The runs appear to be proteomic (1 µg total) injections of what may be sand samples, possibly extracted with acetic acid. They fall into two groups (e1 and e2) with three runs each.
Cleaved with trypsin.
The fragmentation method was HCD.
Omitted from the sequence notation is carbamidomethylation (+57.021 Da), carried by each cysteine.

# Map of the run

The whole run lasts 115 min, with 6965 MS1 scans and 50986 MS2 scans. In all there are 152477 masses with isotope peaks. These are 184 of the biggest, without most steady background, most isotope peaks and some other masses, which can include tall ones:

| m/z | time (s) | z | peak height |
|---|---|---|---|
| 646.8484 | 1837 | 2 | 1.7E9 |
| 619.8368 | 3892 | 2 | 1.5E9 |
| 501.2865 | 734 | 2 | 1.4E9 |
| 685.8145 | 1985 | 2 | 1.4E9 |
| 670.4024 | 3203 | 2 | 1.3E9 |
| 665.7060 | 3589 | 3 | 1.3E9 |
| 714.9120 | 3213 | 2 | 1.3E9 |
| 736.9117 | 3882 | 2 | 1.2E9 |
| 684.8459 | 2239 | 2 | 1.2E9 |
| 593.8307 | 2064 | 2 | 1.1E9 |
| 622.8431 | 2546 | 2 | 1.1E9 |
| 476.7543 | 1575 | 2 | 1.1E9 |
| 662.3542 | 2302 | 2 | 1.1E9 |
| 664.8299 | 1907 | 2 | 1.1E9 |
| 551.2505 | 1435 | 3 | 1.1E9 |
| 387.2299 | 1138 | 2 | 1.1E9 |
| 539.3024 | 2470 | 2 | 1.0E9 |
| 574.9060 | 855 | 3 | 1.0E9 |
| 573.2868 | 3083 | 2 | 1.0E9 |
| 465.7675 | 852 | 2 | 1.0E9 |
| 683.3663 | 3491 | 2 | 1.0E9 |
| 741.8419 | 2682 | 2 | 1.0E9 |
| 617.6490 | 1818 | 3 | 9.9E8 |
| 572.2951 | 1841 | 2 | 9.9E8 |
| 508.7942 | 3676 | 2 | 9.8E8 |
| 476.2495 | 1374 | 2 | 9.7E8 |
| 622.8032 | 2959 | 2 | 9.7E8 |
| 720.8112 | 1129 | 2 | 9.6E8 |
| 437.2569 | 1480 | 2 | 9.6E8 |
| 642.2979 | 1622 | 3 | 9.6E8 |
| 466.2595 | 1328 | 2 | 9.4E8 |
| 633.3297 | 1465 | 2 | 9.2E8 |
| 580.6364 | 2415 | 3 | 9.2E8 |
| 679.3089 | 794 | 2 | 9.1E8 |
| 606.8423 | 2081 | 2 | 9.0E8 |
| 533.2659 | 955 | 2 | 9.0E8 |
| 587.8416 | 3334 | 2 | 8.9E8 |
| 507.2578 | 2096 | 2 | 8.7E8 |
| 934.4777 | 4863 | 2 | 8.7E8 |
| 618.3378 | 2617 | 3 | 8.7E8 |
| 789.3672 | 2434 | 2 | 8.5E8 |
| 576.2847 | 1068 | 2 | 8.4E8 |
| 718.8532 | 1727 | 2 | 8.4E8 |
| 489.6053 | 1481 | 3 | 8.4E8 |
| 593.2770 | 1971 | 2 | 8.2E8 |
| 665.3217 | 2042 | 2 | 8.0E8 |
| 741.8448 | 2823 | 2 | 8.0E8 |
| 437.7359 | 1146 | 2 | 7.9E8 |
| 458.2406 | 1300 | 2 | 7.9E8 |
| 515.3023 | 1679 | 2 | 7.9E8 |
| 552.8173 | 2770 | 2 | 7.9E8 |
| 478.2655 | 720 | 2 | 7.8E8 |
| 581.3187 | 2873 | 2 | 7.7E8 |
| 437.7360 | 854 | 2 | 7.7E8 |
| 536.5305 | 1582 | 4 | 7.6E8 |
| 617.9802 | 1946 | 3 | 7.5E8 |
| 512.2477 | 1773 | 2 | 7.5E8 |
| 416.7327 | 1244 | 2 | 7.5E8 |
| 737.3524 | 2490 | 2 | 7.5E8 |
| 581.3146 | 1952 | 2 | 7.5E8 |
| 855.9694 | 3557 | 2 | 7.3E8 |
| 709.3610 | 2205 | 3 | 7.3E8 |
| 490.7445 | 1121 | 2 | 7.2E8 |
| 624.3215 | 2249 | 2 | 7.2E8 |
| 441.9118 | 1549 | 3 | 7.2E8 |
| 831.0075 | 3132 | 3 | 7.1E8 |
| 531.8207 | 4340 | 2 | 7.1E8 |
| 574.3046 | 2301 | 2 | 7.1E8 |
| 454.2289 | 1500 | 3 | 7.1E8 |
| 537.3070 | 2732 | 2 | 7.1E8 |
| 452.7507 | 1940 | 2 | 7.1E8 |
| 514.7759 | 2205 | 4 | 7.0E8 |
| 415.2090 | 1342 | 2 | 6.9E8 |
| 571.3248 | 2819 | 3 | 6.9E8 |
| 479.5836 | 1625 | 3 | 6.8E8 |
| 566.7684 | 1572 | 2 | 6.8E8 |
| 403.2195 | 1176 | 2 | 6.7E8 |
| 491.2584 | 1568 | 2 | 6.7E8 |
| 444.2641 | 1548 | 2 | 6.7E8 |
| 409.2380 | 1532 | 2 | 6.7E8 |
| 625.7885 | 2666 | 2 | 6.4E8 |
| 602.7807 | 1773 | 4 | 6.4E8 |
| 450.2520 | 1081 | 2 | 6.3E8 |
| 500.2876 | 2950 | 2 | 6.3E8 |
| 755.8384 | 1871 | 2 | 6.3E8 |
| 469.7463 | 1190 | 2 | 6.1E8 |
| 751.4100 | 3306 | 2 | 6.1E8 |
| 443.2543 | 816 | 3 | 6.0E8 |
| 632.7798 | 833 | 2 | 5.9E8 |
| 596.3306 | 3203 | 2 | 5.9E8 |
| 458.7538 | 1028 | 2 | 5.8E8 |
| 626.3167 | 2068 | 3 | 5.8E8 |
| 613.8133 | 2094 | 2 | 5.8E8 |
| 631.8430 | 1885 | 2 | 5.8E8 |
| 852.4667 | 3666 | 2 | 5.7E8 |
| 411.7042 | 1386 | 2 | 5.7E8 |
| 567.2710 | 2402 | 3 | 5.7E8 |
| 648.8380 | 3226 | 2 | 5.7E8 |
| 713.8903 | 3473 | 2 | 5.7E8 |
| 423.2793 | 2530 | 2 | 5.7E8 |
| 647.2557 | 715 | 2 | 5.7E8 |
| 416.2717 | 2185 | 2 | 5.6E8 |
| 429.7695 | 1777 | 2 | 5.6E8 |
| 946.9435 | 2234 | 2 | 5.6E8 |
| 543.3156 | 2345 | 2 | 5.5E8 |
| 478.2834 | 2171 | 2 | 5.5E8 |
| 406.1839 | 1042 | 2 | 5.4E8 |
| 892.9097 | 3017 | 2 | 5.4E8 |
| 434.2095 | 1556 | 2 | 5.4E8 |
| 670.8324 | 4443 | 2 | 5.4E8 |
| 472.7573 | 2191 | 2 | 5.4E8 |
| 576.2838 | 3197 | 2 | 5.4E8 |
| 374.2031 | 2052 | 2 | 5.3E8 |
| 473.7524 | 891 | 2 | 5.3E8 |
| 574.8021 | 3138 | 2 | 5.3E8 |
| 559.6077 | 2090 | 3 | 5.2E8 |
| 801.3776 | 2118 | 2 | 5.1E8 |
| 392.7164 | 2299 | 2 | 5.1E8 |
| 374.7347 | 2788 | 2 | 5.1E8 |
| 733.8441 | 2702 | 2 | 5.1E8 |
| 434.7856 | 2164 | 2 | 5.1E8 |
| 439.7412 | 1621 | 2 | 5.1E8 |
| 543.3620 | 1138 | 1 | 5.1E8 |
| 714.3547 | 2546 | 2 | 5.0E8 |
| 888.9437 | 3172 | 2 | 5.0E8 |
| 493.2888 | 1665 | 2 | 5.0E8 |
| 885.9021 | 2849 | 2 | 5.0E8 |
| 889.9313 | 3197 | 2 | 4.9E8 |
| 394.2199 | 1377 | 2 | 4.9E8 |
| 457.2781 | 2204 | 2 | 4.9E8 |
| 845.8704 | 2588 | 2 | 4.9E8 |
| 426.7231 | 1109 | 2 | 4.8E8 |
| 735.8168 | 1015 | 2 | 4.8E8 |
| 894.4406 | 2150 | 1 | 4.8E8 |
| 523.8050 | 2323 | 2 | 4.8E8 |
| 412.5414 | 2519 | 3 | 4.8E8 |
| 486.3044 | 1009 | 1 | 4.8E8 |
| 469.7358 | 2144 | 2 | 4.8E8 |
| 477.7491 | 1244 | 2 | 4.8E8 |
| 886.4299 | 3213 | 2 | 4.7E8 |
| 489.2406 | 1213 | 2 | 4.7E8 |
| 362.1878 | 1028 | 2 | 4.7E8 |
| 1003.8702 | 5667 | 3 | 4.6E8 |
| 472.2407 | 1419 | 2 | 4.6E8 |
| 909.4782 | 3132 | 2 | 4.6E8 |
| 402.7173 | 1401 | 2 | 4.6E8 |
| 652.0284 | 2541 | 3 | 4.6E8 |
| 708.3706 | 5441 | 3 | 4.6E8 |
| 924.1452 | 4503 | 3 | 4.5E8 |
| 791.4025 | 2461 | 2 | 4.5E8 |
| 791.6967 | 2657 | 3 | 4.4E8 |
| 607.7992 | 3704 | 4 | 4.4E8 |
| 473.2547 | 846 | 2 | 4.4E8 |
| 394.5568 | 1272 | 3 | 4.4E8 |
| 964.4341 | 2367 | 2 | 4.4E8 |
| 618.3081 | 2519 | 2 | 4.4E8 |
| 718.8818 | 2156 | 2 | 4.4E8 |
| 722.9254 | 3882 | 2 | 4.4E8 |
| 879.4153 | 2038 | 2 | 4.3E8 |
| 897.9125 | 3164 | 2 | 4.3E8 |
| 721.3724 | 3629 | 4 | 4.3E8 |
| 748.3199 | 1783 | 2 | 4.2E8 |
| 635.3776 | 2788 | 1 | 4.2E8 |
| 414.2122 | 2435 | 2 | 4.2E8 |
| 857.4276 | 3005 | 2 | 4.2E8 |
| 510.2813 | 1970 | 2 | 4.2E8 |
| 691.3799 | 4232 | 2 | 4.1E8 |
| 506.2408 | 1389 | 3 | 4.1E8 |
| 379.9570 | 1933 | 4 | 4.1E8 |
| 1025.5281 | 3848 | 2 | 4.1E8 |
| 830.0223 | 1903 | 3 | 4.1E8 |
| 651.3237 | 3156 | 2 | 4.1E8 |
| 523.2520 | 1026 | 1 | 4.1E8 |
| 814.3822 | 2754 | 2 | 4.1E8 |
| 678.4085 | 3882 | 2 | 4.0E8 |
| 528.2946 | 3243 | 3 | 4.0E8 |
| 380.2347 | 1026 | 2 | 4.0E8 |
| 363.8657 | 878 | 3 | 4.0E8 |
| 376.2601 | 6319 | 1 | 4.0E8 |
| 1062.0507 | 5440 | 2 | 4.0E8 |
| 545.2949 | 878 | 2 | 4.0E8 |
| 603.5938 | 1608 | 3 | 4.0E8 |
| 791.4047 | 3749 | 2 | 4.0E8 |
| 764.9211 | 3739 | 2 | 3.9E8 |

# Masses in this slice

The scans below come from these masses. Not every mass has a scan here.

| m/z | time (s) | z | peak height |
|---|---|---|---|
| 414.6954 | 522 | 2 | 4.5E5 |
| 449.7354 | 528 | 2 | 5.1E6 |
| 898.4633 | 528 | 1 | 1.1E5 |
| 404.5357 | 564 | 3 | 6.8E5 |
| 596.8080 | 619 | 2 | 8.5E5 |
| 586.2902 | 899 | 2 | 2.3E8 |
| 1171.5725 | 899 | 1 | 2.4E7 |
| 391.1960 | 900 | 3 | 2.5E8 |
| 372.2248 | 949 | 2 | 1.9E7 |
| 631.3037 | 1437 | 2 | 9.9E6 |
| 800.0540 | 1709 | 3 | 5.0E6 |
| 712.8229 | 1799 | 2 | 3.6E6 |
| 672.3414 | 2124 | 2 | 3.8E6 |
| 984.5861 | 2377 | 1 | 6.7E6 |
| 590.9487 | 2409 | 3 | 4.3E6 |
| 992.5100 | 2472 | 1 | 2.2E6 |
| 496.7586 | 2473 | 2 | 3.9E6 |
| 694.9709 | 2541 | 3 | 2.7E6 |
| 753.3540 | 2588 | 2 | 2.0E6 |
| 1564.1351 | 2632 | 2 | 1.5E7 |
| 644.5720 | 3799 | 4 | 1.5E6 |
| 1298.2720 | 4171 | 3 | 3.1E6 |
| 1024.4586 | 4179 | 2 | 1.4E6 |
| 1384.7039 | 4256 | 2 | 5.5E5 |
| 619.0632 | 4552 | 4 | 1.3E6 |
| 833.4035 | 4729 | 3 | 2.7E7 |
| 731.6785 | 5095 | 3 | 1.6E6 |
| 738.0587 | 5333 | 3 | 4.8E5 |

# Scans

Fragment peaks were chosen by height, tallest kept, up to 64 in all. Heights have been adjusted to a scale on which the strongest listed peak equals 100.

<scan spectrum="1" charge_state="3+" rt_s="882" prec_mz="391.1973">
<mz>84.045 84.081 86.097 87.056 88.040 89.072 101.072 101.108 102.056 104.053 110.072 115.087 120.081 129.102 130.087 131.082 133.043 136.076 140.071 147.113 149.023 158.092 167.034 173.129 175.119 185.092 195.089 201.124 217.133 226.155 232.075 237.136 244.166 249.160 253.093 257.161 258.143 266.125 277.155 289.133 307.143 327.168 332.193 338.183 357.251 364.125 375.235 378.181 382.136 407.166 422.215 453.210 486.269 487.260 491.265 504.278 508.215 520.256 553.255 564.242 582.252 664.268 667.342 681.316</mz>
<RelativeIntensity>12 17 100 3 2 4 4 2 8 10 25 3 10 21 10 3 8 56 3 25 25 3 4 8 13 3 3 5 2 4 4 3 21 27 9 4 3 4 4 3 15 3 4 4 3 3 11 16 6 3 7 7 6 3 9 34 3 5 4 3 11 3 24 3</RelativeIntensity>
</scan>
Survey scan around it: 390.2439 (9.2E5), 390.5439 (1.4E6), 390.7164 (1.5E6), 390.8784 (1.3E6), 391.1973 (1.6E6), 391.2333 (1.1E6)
Possible identities:
* TVHDEVLACK - very strong
Fragment annotation:
  84.045 immonium E-H2O
  84.081 immonium K-NH3
  86.097 immonium L/I
  88.040 immonium D
  101.108 immonium K
  102.056 immonium E
  110.072 immonium H
  129.102 y1-H2O+
  130.087 y1-NH3+
  133.043 immonium C(cam)
  147.113 y1+
  173.129 a2+
  201.124 b2+
  289.133 y2-H2O+
  307.143 y2+
  338.183 b3+
  364.125 internal-HDE-H2O
  378.181 y3+
  382.136 internal-HDE
  453.210 b4+
  491.265 y4+
  564.242 b5-H2O+
  582.252 b5+
  681.316 b6+

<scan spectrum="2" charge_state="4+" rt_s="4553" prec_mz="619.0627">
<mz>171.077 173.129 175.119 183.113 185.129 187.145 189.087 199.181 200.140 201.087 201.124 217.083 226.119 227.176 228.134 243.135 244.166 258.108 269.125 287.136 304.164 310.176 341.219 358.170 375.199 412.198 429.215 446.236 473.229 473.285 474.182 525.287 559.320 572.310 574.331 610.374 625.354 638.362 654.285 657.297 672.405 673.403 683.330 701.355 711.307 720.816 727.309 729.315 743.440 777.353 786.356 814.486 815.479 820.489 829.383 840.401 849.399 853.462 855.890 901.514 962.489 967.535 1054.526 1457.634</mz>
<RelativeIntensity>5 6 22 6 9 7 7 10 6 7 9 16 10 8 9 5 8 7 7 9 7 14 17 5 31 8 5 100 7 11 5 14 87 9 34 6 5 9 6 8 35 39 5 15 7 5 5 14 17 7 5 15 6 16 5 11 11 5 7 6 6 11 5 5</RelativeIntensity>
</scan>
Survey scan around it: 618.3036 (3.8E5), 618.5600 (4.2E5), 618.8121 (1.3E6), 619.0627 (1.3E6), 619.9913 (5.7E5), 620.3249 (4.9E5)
Possible identities:
* GSTDEQLEQHFANISAALLAAER with an M+2 precursor - strong
Fragment annotation:
  171.077 internal-ST-H2O
  173.129 internal-IS-CO
  175.119 y1+
  183.113 internal-IS-H2O
  185.129 internal-AL
  189.087 internal-ST
  199.181 internal-LL-CO
  200.140 internal-NI-CO
  201.087 internal-AE
  201.124 internal-IS
  217.083 internal-TD
  227.176 internal-LL
  228.134 internal-NI
  243.135 internal-LE
  258.108 internal-EQ
  287.136 y2-NH3+
  304.164 y2+
  358.170 y3-NH3+
  375.199 y3+
  429.215 y4-NH3+
  446.236 y4+
  474.182 internal-TDEQ
  559.320 y5+
  672.405 y6+
  673.403 y6+ iso1
  720.816 b13-NH3++
  729.315 b13++
  743.440 y7+
  777.353 b14-NH3++
  814.486 y8+
  829.383 b15++
  855.890 b16-H2O++
  901.514 y9+
  1457.634 b13+

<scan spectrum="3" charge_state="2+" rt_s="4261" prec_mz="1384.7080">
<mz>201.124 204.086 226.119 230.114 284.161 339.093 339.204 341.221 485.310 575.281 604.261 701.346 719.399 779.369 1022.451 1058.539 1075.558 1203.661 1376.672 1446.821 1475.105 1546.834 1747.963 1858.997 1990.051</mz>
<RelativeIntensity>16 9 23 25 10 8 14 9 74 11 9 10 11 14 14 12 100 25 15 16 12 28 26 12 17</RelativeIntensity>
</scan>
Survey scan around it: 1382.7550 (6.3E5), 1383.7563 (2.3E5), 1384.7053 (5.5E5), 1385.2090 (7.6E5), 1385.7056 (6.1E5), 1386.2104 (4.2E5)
Possible identities:
* TVTQYWNESLTELKPQMSFPQLK - strong
Fragment annotation:
  201.124 b2+
  226.119 internal-PQ
  230.114 internal-TQ
  284.161 b3-H2O+
  339.204 internal-PQL
  485.310 y4+
  575.281 b5-H2O+
  719.399 y6+
  779.369 b6+
  1022.451 b8+
  1058.539 y9-NH3+
  1075.558 y9+
  1203.661 y10+
  1546.834 y13+
  1858.997 y16-NH3+
  1990.051 y17+

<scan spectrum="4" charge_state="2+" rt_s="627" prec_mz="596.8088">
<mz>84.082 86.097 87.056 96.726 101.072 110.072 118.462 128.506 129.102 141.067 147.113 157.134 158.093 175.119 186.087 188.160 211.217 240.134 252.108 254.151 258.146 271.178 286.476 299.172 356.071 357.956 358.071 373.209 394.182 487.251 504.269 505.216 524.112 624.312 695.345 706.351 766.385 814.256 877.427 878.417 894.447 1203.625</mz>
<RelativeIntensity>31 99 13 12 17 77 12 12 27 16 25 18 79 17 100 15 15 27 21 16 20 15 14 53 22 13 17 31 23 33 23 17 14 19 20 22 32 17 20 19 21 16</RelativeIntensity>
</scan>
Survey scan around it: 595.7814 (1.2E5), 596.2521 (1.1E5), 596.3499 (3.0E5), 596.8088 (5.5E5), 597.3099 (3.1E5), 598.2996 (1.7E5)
Possible identities:
* NALQAAHNPEK - very strong
Fragment annotation:
  84.082 immonium K-NH3
  86.097 immonium L/I
  87.056 a1+
  101.072 immonium Q
  110.072 immonium H
  129.102 y1-H2O+
  147.113 y1+
  158.093 a2+
  186.087 b2+
  252.108 internal-HN
  258.146 y2-H2O+
  271.178 a3+
  299.172 b3+
  373.209 y3+
  394.182 internal-AAHN
  487.251 y4+
  504.269 y9++
  624.312 y5+
  695.345 y6+
  766.385 y7+
  877.427 y8-NH3+
  894.447 y8+

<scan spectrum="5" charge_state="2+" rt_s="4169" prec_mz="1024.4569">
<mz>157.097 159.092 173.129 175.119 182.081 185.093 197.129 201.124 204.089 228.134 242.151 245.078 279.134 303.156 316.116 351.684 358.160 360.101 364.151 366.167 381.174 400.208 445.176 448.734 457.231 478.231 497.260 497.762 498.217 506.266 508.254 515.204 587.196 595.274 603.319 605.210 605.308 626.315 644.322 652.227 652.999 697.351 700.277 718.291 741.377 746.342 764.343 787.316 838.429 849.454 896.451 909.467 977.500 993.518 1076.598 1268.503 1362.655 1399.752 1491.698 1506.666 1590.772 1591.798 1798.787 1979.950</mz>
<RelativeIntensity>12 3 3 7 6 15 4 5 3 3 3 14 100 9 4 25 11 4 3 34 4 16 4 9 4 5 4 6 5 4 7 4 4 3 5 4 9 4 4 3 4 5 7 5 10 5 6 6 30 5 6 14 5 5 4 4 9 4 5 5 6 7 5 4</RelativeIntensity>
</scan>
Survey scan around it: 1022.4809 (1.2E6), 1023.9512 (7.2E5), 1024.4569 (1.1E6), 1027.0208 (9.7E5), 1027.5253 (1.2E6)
Possible identities: no peptide assigned

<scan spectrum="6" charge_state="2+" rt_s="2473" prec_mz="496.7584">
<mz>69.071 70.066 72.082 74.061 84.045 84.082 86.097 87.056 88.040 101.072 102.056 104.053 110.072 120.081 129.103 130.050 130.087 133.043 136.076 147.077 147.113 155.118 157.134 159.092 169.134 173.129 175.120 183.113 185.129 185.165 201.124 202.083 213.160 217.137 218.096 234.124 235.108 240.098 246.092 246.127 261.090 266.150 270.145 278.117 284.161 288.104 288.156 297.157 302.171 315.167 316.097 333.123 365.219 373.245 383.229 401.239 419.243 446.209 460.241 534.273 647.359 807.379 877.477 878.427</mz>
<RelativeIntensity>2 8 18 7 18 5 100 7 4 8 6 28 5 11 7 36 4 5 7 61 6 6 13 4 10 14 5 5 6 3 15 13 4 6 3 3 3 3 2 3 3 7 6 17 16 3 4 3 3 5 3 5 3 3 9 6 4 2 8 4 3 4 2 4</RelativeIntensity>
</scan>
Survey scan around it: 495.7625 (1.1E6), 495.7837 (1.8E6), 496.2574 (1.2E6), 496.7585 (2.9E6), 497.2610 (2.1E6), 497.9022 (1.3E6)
Possible identities:
* LSTVLSNMQ - very strong
Fragment annotation:
  72.082 immonium V
  74.061 immonium T
  84.045 immonium Q-NH3
  86.097 immonium L/I
  87.056 immonium N
  101.072 immonium Q
  104.053 immonium M
  130.050 y1-NH3+
  147.077 y1+
  173.129 a2+
  183.113 b2-H2O+
  185.165 internal-VL-CO
  201.124 b2+
  202.083 internal-SN
  213.160 internal-VL
  218.096 internal-NM-CO
  246.092 internal-NM
  261.090 y2-NH3+
  270.145 internal-STV-H2O
  278.117 y2+
  284.161 b3-H2O+
  288.156 internal-STV
  297.157 internal-LSN-H2O
  302.171 b3+
  315.167 internal-LSN
  333.123 internal-SNM
  373.245 a4+
  383.229 b4-H2O+
  401.239 b4+
  446.209 internal-LSNM

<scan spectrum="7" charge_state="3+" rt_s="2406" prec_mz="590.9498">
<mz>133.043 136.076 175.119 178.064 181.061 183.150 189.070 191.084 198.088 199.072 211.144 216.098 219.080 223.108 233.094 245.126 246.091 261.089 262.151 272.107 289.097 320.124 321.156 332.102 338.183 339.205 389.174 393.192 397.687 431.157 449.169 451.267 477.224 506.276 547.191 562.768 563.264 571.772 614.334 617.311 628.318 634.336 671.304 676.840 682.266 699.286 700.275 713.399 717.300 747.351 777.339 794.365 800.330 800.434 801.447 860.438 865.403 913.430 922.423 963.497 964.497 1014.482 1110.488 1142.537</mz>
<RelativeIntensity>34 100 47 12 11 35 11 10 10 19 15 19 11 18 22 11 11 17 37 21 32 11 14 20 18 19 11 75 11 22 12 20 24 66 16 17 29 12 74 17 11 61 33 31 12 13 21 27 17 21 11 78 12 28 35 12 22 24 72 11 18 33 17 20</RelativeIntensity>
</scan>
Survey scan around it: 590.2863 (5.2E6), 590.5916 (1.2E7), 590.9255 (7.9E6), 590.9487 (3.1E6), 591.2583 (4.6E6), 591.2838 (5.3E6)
Possible identities:
* ASMEPIQTLEGHGGMGR - very strong
Fragment annotation:
  175.119 y1+
  272.107 b3-H2O+
  477.224 y5+
  562.768 y11-H2O++
  563.264 y11-NH3++
  571.772 y11++
  628.318 y12++
  671.304 y7+
  676.840 y13++
  913.430 y9+
  1014.482 y10+
  1142.537 y11+
Apparently also in the isolation window: SQCNGLGMGACQIMSR [z=3] - b2+ 216.098, y2+ 262.151, y3+ 393.192, y4+ 506.276, b5+ 547.191, y5+ 634.336, b7+ 717.300, y6+ 794.365, y7+ 865.403, y8+ 922.423, y10+ 1110.488

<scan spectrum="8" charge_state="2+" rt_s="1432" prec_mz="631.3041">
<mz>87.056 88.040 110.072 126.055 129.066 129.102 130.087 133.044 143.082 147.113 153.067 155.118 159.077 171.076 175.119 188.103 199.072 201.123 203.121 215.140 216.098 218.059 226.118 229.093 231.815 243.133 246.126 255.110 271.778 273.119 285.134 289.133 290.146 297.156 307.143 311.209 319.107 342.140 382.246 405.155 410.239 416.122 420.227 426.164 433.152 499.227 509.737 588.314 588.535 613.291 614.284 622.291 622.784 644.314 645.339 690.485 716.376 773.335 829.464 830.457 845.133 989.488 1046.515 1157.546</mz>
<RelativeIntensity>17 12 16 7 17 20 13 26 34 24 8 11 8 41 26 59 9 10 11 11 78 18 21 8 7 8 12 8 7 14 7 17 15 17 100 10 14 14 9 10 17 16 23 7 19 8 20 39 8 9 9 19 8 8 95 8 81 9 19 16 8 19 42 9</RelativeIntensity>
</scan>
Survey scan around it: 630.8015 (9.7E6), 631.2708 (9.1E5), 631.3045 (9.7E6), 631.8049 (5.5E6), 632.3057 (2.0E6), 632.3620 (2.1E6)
Possible identities:
* NTGCLAGPAICK - very strong
Fragment annotation:
  87.056 a1+
  129.066 internal-AG
  129.102 y1-H2O+
  130.087 y1-NH3+
  133.044 immonium C(cam)
  147.113 y1+
  159.077 internal-TG
  188.103 a2+
  199.072 b2-NH3+
  216.098 b2+
  218.059 internal-GC
  226.118 internal-AGP
  255.110 b3-H2O+
  273.119 b3+
  289.133 y2-H2O+
  297.156 internal-AGPA
  307.143 y2+
  319.107 internal-TGC
  405.155 a4+
  416.122 b4-NH3+
  420.227 y3+
  433.152 b4+
  588.314 y5+
  622.291 precursor-H2O++
  622.784 precursor-NH3++
  645.339 y6+
  716.376 y7+
  829.464 y8+
  989.488 y9+
  1046.515 y10+

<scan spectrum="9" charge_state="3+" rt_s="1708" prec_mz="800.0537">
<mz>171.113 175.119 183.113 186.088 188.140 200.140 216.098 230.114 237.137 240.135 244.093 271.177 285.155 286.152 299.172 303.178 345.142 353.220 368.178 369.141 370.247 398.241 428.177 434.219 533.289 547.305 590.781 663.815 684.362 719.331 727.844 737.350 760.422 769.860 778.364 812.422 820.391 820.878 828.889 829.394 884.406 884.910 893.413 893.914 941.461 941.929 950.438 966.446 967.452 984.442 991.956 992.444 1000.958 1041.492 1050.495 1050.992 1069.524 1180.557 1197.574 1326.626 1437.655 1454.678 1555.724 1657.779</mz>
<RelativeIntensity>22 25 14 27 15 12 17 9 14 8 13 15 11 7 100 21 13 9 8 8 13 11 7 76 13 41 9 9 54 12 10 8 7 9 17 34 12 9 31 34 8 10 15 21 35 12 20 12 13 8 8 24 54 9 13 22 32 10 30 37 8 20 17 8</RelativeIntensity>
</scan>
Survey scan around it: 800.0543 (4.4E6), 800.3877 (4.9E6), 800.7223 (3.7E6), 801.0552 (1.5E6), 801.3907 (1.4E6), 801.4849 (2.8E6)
Possible identities:
* LGQVTNETTQEQQEQHIMQR - very strong
Fragment annotation:
  171.113 b2+
  175.119 y1+
  186.088 internal-GQ
  216.098 internal-TN
  230.114 internal-TQ
  244.093 internal-NE
  271.177 a3+
  285.155 internal-GQV
  286.152 y2-NH3+
  299.172 b3+
  303.178 y2+
  345.142 internal-TNE
  370.247 a4+
  398.241 b4+
  434.219 y3+
  547.305 y4+
  590.781 y9-NH3++
  663.815 y10++
  684.362 y5+
  719.331 y11-NH3++
  727.844 y11++
  769.860 y12-NH3++
  778.364 y12++
  812.422 y6+
  828.889 y13++
  829.394 y13++ iso1
  884.406 y14-H2O++
  884.910 y14-NH3++
  893.413 y14++
  893.914 y14++ iso1
  941.461 y7+
  941.929 y15-NH3++
  950.438 y15++
  991.956 y16-H2O++
  992.444 y16-NH3++
  1000.958 y16++
  1041.492 y17-H2O++
  1050.495 y17++
  1050.992 y17++ iso1
  1069.524 y8+
  1180.557 y9-NH3+
  1197.574 y9+
  1326.626 y10+
  1437.655 y11-NH3+
  1454.678 y11+
  1555.724 y12+

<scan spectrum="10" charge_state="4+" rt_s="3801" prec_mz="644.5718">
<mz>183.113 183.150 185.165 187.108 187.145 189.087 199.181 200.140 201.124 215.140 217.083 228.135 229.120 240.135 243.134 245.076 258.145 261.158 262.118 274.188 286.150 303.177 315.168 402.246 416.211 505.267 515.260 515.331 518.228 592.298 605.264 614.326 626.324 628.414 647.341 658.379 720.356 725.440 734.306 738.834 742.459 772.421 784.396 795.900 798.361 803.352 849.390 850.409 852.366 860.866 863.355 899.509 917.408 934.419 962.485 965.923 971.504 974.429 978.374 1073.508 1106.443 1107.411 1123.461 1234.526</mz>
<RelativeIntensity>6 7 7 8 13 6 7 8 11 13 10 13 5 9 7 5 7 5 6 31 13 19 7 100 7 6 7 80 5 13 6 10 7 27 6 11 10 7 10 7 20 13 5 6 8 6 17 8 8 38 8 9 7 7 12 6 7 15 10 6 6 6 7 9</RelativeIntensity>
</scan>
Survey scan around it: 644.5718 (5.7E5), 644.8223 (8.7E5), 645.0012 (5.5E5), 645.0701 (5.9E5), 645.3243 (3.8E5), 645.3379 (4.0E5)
Possible identities:
* KEEMSEEDQKLEEDLNLLVQR - very strong
Fragment annotation:
  189.087 internal-SE-CO
  200.140 internal-LN-CO
  201.124 internal-DL-CO
  215.140 internal-LE-CO
  217.083 internal-SE
  228.135 internal-LN
  229.120 internal-DL
  240.135 b2-H2O+
  243.134 internal-LE
  245.076 internal-ED
  258.145 b2+
  286.150 y2-NH3+
  303.177 y2+
  402.246 y3+
  515.331 y4+
  518.228 b4+
  605.264 b5+
  628.414 y5+
  734.306 b6+
  738.834 b12++
  742.459 y6+
  803.352 b13++
  860.866 b14++
  863.355 b7+
  917.408 b15++
  965.923 b16-NH3++
  974.429 b16++
  978.374 b8+
  1106.443 b9+
  1234.526 b10+

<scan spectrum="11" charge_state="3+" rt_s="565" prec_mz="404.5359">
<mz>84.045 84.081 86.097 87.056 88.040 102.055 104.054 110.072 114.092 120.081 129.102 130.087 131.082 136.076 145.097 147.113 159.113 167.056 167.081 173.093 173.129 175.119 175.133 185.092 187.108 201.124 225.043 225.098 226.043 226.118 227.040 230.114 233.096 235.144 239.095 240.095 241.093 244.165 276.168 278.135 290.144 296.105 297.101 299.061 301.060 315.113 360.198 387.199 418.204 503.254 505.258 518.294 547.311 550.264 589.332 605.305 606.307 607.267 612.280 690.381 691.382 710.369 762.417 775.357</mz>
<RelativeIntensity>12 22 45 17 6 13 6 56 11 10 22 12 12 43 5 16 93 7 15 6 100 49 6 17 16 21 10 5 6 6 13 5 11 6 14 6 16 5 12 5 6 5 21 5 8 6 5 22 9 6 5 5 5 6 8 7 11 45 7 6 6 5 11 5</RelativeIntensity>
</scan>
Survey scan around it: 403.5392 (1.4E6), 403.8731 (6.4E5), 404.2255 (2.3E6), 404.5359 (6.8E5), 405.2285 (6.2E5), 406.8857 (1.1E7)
Possible identities:
* HSVLYGHENR - very strong
Fragment annotation:
  84.045 immonium E-H2O
  86.097 immonium L/I
  87.056 immonium N
  102.055 immonium E
  110.072 immonium H
  136.076 immonium Y
  175.119 y1+
  225.098 b2+
  278.135 y4++
  418.204 y3+
  612.280 y5+
  775.357 y6+

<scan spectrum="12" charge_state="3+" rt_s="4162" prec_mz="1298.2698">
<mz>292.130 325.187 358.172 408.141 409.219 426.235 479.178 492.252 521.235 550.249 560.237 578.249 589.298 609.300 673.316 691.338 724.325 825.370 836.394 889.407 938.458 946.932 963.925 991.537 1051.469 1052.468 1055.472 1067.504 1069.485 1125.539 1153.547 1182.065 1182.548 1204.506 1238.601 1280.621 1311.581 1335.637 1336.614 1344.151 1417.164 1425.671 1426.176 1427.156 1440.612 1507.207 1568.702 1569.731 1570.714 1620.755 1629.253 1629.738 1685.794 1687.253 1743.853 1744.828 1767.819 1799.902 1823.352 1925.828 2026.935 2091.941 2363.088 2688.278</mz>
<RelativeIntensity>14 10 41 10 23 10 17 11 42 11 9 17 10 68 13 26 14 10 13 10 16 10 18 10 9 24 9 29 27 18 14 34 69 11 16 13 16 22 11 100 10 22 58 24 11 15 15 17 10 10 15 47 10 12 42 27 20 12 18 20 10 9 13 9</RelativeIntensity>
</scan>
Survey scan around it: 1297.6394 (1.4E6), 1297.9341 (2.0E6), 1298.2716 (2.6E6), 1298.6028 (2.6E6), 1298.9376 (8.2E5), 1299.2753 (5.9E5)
Possible identities:
* TQQYIDEYYPNIGGPLLNQDKEEDELTDAESFR with an M+2 precursor - very strong
Fragment annotation:
  292.130 internal-QY
  325.187 internal-PNI
  358.172 b3+
  408.141 internal-DEY
  409.219 y3+
  521.235 b4+
  609.300 y5+
  724.325 y6+
  825.370 y7+
  938.458 y8+
  1067.504 y9+
  1153.547 y20++
  1182.065 y21++
  1182.548 y10+
  1204.506 b9+
  1238.601 y22++
  1311.581 y11+
  1335.637 y24-NH3++
  1344.151 y24++
  1417.164 y25-NH3++
  1425.671 y25++
  1426.176 y25++ iso1
  1440.612 y12+
  1507.207 y26++
  1568.702 y13+
  1620.755 y28-NH3++
  1629.253 y28++
  1685.794 y29++
  1925.828 y16+
  2363.088 y21+

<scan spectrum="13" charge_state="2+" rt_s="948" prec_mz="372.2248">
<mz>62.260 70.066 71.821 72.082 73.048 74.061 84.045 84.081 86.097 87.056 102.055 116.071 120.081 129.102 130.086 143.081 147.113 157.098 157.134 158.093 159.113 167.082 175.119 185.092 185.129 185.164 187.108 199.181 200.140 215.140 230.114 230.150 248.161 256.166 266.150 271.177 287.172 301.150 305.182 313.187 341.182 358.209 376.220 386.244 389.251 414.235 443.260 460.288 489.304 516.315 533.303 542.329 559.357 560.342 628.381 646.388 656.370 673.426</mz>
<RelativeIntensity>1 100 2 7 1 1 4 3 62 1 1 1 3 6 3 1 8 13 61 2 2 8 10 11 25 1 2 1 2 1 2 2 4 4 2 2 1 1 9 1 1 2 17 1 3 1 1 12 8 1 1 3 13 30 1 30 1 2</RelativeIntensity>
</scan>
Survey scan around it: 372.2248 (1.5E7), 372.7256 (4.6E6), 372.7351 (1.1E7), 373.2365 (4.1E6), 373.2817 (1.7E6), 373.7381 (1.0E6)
Possible identities:
* PSVATLR - strong
Fragment annotation:
  70.066 immonium P
  72.082 immonium V
  74.061 immonium T
  86.097 immonium L/I
  157.098 a2+
  158.093 y1-NH3+
  159.113 internal-SV-CO
  167.082 b2-H2O+
  175.119 y1+
  185.092 b2+
  187.108 internal-SV
  215.140 internal-TL
  256.166 a3+
  266.150 b3-H2O+
  271.177 y2-NH3+
  389.251 y3+
  443.260 y4-NH3+
  460.288 y4+
  542.329 y5-NH3+
  559.357 y5+
  628.381 y6-H2O+
  646.388 y6+

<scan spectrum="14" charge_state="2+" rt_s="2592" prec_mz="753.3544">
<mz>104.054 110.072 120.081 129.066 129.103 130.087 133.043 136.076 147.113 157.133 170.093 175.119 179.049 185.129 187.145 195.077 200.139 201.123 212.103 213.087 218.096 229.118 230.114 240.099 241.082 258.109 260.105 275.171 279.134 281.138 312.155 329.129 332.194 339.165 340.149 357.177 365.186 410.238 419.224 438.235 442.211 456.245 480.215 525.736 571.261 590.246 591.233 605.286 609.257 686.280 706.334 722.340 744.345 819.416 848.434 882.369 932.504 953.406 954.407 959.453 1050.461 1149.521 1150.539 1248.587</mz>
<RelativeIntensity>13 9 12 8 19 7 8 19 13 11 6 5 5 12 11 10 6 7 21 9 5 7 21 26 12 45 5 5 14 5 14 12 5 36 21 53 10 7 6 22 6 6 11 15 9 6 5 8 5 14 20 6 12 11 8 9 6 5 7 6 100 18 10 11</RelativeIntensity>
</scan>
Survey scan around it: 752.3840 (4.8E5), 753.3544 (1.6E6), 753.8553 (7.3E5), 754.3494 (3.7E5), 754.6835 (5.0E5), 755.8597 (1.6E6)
Possible identities:
* QEVVPACLEDSMK - very strong
Fragment annotation:
  104.054 immonium M
  129.103 y1-H2O+
  130.087 y1-NH3+
  133.043 immonium C(cam)
  147.113 y1+
  201.123 internal-EV-CO
  229.118 internal-EV
  230.114 a2+
  240.099 b2-H2O+
  241.082 b2-NH3+
  258.109 b2+
  329.129 internal-PAC
  339.165 b3-H2O+
  340.149 b3-NH3+
  357.177 b3+
  365.186 y3+
  438.235 b4-H2O+
  442.211 internal-PACL
  456.245 b4+
  480.215 y4+
  525.736 y9++
  609.257 y5+
  686.280 internal-PACLED
  722.340 y6+
  744.345 precursor-H2O++
  882.369 y7+
  953.406 y8+
  1050.461 y9+
  1149.521 y10+
  1248.587 y11+

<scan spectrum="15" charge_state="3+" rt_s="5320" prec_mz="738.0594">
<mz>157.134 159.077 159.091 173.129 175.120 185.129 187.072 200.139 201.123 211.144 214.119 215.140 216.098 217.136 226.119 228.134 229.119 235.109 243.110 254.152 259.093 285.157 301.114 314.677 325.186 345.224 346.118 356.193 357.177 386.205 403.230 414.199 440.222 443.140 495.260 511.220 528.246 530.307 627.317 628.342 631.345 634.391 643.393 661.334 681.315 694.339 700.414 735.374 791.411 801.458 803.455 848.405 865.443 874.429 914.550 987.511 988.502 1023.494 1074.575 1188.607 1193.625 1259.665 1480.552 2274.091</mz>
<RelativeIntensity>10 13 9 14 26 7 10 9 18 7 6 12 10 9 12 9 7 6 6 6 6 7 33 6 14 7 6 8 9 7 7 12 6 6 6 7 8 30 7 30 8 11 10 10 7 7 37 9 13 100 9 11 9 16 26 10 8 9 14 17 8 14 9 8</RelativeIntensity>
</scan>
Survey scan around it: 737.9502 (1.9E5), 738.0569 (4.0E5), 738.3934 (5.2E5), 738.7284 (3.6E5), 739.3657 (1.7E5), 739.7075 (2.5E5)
Possible identities:
* DANINVAALAANCITGIANGLR - very strong
Fragment annotation:
  157.134 internal-AL-CO
  159.077 a2+
  175.120 y1+
  185.129 internal-AL
  187.072 b2+
  200.139 internal-NI-CO
  214.119 internal-NV
  215.140 internal-IT
  228.134 internal-NI
  243.110 internal-ANG
  285.157 internal-NVA
  301.114 b3+
  345.224 y3+
  346.118 internal-ANC
  356.193 internal-NVAA
  386.205 a4+
  414.199 b4+
  511.220 b5-NH3+
  528.246 b5+
  530.307 y5+
  627.317 b6+
  643.393 y6+
  681.315 b7-NH3+
  700.414 y7+
  801.458 y8+
  865.443 b9-NH3+
  914.550 y9+
  1074.575 y10+
  1188.607 y11+
  1259.665 y12+

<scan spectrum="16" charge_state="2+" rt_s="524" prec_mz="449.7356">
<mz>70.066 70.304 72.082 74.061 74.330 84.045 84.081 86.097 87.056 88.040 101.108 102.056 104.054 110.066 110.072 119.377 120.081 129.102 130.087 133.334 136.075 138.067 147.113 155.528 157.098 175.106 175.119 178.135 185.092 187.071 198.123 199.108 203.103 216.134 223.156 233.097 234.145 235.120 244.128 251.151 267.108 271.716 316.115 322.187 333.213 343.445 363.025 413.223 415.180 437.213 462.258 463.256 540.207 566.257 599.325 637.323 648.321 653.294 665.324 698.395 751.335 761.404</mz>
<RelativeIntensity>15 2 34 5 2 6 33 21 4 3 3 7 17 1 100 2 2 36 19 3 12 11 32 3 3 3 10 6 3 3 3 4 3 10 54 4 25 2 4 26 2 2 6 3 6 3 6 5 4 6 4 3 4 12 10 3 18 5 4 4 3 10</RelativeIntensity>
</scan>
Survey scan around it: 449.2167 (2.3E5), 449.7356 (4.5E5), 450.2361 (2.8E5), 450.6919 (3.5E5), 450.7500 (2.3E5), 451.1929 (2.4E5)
Possible identities:
* HIADEVSK - very strong
Fragment annotation:
  72.082 immonium V
  84.045 immonium E-H2O
  84.081 immonium K-NH3
  86.097 immonium L/I
  88.040 immonium D
  101.108 immonium K
  102.056 immonium E
  110.072 immonium H
  129.102 y1-H2O+
  130.087 y1-NH3+
  147.113 y1+
  187.071 internal-AD
  216.134 y2-H2O+
  223.156 a2+
  234.145 y2+
  251.151 b2+
  316.115 internal-ADE
  322.187 b3+
  333.213 y3+
  415.180 internal-ADEV
  437.213 b4+
  462.258 y4+
  566.257 b5+
  648.321 y6+
  665.324 b6+
  761.404 y7+

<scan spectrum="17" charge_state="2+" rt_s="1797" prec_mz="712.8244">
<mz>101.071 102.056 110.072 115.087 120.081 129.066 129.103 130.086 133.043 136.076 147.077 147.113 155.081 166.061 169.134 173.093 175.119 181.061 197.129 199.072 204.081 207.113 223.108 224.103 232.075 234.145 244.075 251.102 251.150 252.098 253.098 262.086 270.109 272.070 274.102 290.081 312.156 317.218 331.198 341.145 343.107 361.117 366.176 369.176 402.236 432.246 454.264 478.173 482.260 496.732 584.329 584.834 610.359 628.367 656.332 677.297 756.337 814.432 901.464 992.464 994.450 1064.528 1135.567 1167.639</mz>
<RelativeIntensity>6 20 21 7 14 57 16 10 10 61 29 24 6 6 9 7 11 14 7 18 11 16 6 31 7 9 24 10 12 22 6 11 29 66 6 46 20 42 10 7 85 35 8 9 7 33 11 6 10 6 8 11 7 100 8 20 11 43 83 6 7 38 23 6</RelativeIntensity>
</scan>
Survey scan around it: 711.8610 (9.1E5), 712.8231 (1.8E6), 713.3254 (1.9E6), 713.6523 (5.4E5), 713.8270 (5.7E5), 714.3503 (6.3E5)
Possible identities:
* ECAYSGEPVDGLK - very strong
Fragment annotation:
  102.056 a1+
  129.103 y1-H2O+
  130.086 y1-NH3+
  133.043 immonium C(cam)
  136.076 immonium Y
  147.113 y1+
  169.134 internal-PV-CO
  197.129 internal-PV
  204.081 internal-CA-CO
  223.108 internal-YS-CO
  232.075 internal-CA
  251.102 internal-YS
  262.086 a2+
  272.070 b2-H2O+
  274.102 internal-SGE
  290.081 b2+
  312.156 internal-PVD
  317.218 y3+
  343.107 b3-H2O+
  361.117 b3+
  369.176 internal-PVDG
  432.246 y4+
  482.260 internal-PVDGL
  610.359 y6-H2O+
  628.367 y6+
  814.432 y8+
  901.464 y9+
  1064.528 y10+
  1135.567 y11+

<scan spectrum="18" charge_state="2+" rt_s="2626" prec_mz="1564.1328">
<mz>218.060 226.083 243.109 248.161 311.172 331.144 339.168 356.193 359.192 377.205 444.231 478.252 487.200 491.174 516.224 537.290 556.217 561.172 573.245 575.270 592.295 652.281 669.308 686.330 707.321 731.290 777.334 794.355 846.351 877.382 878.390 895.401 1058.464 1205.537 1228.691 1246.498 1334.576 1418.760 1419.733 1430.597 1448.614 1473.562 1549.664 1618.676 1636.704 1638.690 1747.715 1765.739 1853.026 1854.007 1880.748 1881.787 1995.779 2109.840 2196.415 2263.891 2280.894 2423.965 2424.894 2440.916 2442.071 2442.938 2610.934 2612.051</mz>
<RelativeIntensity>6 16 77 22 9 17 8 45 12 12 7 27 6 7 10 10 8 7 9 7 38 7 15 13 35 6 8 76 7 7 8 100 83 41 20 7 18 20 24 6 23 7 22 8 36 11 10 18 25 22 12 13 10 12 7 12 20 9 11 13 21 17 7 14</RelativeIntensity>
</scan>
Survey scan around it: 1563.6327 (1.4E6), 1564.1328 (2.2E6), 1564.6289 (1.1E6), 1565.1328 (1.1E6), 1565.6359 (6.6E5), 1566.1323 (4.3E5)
Possible identities:
* NQLCGLCGNNDDESTNEFYTSDNTETK with an M+1 precursor - very strong
Fragment annotation:
  218.060 internal-CG
  226.083 b2-NH3+
  243.109 b2+
  248.161 y2+
  331.144 internal-LCG
  339.168 b3-NH3+
  356.193 b3+
  359.192 y3-H2O+
  377.205 y3+
  444.231 internal-LCGL
  478.252 y4+
  491.174 internal-CGLC
  516.224 b4+
  556.217 b5-NH3+
  573.245 b5+
  575.270 y5-NH3+
  592.295 y5+
  669.308 b6-NH3+
  686.330 b6+
  707.321 y6+
  777.334 y7-NH3+
  794.355 y7+
  846.351 b7+
  877.382 y8-H2O+
  878.390 y8-H2O+ iso1
  895.401 y8+
  1058.464 y9+
  1205.537 y10+
  1246.498 b11+
  1334.576 y11+
  1430.597 y12-H2O+
  1448.614 y12+
  1549.664 y13+
  1618.676 y14-H2O+
  1636.704 y14+
  1747.715 y15-H2O+
  1765.739 y15+
  1880.748 y16+
  1995.779 y17+
  2109.840 y18+
  2263.891 y20-NH3+
  2280.894 y20+
  2440.916 y21+

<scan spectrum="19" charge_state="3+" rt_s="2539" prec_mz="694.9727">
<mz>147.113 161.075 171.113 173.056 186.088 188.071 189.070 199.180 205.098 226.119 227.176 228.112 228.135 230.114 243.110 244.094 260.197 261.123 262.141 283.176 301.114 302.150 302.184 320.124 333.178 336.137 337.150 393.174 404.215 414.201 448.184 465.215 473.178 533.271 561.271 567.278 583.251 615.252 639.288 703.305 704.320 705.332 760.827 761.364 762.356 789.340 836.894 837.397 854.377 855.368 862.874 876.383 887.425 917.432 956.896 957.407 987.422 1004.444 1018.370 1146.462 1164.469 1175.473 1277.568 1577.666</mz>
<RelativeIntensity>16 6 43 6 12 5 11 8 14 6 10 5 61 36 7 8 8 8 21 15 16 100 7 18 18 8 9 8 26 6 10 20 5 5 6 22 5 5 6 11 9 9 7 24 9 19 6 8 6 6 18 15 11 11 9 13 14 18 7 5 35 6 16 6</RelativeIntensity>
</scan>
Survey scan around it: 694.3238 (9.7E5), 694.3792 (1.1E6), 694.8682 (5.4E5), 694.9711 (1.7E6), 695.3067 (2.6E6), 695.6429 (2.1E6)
Possible identities:
* AVGMFGDQLCQDGHYAADK - very strong
Fragment annotation:
  147.113 y1+
  161.075 internal-GM-CO
  171.113 b2+
  173.056 internal-GD
  189.070 internal-GM
  205.098 internal-FG
  228.135 b3+
  244.094 internal-DQ
  262.141 y2+
  301.114 internal-GDQ
  320.124 internal-FGD
  333.178 y3+
  336.137 internal-GMF
  404.215 y4+
  414.201 internal-GDQL
  448.184 internal-FGDQ
  473.178 internal-DGHY
  567.278 y5+
  639.288 y11++
  703.305 y12++
  760.827 y13++
  761.364 y7+
  789.340 y14++
  862.874 y15++
  876.383 y8+
  956.896 y17++
  987.422 y9-NH3+
  1004.444 y9+
  1146.462 y10-H2O+
  1164.469 y10+
  1277.568 y11+
  1577.666 y14+

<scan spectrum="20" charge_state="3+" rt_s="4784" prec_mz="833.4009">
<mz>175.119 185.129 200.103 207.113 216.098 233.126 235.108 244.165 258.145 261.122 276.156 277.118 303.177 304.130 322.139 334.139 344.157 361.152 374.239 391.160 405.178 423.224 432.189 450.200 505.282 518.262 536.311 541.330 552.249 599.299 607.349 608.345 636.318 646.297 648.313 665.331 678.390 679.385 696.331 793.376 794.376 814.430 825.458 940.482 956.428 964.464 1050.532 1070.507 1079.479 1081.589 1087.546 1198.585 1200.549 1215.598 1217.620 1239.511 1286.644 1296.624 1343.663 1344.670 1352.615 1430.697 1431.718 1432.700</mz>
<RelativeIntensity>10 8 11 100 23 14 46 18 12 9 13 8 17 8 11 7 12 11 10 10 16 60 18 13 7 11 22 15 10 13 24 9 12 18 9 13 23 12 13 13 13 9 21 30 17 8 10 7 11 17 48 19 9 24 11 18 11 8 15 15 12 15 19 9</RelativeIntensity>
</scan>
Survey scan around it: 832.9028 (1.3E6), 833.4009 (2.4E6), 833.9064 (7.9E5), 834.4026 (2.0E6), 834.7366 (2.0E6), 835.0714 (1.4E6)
Possible identities:
* LADSANSDHSLLAMLYFPMDQR with an M+3 precursor - strong
Fragment annotation:
  175.119 y1+
  185.129 b2+
  303.177 y2+
  646.297 y5+
  648.313 b13++
  793.376 y6+
  794.376 y6+ iso1
  956.428 y7+
  1200.549 y9+

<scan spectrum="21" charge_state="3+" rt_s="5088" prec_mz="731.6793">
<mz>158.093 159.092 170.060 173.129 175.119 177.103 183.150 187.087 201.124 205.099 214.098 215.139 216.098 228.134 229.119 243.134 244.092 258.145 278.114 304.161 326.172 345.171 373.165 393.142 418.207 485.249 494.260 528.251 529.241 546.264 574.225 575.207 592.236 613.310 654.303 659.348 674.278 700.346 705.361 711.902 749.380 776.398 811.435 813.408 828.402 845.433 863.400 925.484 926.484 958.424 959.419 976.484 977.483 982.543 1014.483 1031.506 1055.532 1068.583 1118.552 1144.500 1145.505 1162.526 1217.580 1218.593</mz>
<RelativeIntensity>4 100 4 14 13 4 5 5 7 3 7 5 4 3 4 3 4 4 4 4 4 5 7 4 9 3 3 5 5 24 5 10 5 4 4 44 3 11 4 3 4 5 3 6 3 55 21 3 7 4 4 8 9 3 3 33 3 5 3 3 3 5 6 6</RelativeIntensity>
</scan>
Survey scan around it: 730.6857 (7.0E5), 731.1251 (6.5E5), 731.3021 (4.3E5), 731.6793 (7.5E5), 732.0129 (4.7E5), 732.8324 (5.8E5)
Possible identities:
* QAYNDVGDLWWWLQNER - very strong
Fragment annotation:
  158.093 y1-NH3+
  159.092 immonium W
  175.119 y1+
  201.124 internal-DL-CO
  216.098 internal-NE-CO
  229.119 internal-DL
  244.092 internal-NE
  278.114 internal-YN
  304.161 y2+
  345.171 internal-WW-CO
  373.165 internal-WW
  393.142 internal-YND
  418.207 y3+
  528.251 y4-H2O+
  529.241 y4-NH3+
  546.264 y4+
  574.225 b5-H2O+
  575.207 b5-NH3+
  592.236 b5+
  659.348 y5+
  674.278 b6-NH3+
  828.402 y6-NH3+
  845.433 y6+
  958.424 b9-H2O+
  959.419 b9-NH3+
  1014.483 y7-NH3+
  1031.506 y7+
  1144.500 b10-H2O+
  1145.505 b10-NH3+
  1162.526 b10+
  1217.580 y8+
  1218.593 y8+ iso1

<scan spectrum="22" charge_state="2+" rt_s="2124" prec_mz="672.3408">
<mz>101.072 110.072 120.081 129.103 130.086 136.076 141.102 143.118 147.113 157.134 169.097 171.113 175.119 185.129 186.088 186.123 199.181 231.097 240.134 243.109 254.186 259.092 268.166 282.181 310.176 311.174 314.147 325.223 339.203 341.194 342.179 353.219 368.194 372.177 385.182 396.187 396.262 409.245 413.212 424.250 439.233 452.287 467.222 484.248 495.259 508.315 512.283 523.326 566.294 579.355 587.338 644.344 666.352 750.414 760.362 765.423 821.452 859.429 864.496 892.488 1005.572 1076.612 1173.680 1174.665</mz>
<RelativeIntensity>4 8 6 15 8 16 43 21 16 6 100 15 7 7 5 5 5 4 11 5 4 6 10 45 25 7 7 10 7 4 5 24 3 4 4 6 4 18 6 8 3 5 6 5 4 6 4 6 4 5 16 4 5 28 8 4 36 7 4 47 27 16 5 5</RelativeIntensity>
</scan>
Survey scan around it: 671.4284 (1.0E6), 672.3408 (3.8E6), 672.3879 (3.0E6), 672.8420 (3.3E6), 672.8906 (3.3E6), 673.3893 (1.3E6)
Possible identities:
* GLTENNAGVFHGK - weak
Fragment annotation:
  110.072 immonium H
  120.081 immonium F
  129.103 y1-H2O+
  130.086 y1-NH3+
  143.118 a2+
  147.113 y1+
  171.113 b2+
  186.123 y2-H2O+
  341.194 y3+

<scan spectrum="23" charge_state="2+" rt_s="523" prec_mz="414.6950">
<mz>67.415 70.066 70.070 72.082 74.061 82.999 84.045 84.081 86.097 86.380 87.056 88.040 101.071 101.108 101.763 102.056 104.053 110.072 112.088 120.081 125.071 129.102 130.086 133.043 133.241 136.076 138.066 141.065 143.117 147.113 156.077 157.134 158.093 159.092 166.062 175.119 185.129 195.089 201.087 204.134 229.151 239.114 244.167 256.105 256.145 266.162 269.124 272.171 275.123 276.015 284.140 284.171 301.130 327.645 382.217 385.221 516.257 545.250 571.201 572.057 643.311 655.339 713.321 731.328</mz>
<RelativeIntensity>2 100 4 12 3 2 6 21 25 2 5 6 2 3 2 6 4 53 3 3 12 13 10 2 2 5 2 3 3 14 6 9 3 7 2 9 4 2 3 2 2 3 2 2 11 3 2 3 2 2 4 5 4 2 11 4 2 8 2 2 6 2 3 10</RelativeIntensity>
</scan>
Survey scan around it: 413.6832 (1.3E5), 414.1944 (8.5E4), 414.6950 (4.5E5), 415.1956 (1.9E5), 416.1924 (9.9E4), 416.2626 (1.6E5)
Possible identities: none found

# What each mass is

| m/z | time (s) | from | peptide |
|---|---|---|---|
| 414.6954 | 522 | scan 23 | not assigned |
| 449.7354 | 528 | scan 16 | HIADEVSK |
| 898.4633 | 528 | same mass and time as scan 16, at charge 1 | HIADEVSK |
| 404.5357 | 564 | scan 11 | HSVLYGHENR |
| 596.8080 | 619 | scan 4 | NALQAAHNPEK |
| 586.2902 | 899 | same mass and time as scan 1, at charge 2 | TVHDEVLACK |
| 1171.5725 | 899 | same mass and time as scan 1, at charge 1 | TVHDEVLACK |
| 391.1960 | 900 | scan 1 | TVHDEVLACK |
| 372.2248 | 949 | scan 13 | PSVATLR |
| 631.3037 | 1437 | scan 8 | NTGCLAGPAICK |
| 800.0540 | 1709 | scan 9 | LGQVTNETTQEQQEQHIMQR |
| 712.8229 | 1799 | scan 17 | ECAYSGEPVDGLK |
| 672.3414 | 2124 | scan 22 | GLTENNAGVFHGK (only a guess) |
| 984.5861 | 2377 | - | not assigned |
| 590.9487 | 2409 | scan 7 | ASMEPIQTLEGHGGMGR |
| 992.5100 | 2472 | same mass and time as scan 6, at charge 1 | LSTVLSNMQ |
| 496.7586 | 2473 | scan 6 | LSTVLSNMQ |
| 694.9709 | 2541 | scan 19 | AVGMFGDQLCQDGHYAADK |
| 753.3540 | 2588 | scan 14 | QEVVPACLEDSMK |
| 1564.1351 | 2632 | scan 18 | NQLCGLCGNNDDESTNEFYTSDNTETK with an M+1 precursor |
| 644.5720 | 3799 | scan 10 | KEEMSEEDQKLEEDLNLLVQR |
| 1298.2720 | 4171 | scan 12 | TQQYIDEYYPNIGGPLLNQDKEEDELTDAESFR with an M+2 precursor |
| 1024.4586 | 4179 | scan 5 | not assigned |
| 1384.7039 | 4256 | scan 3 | TVTQYWNESLTELKPQMSFPQLK |
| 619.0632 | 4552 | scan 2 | GSTDEQLEQHFANISAALLAAER with an M+2 precursor |
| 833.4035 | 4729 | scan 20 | LADSANSDHSLLAMLYFPMDQR with an M+3 precursor |
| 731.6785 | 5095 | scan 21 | QAYNDVGDLWWWLQNER |
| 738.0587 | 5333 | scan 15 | DANINVAALAANCITGIANGLR |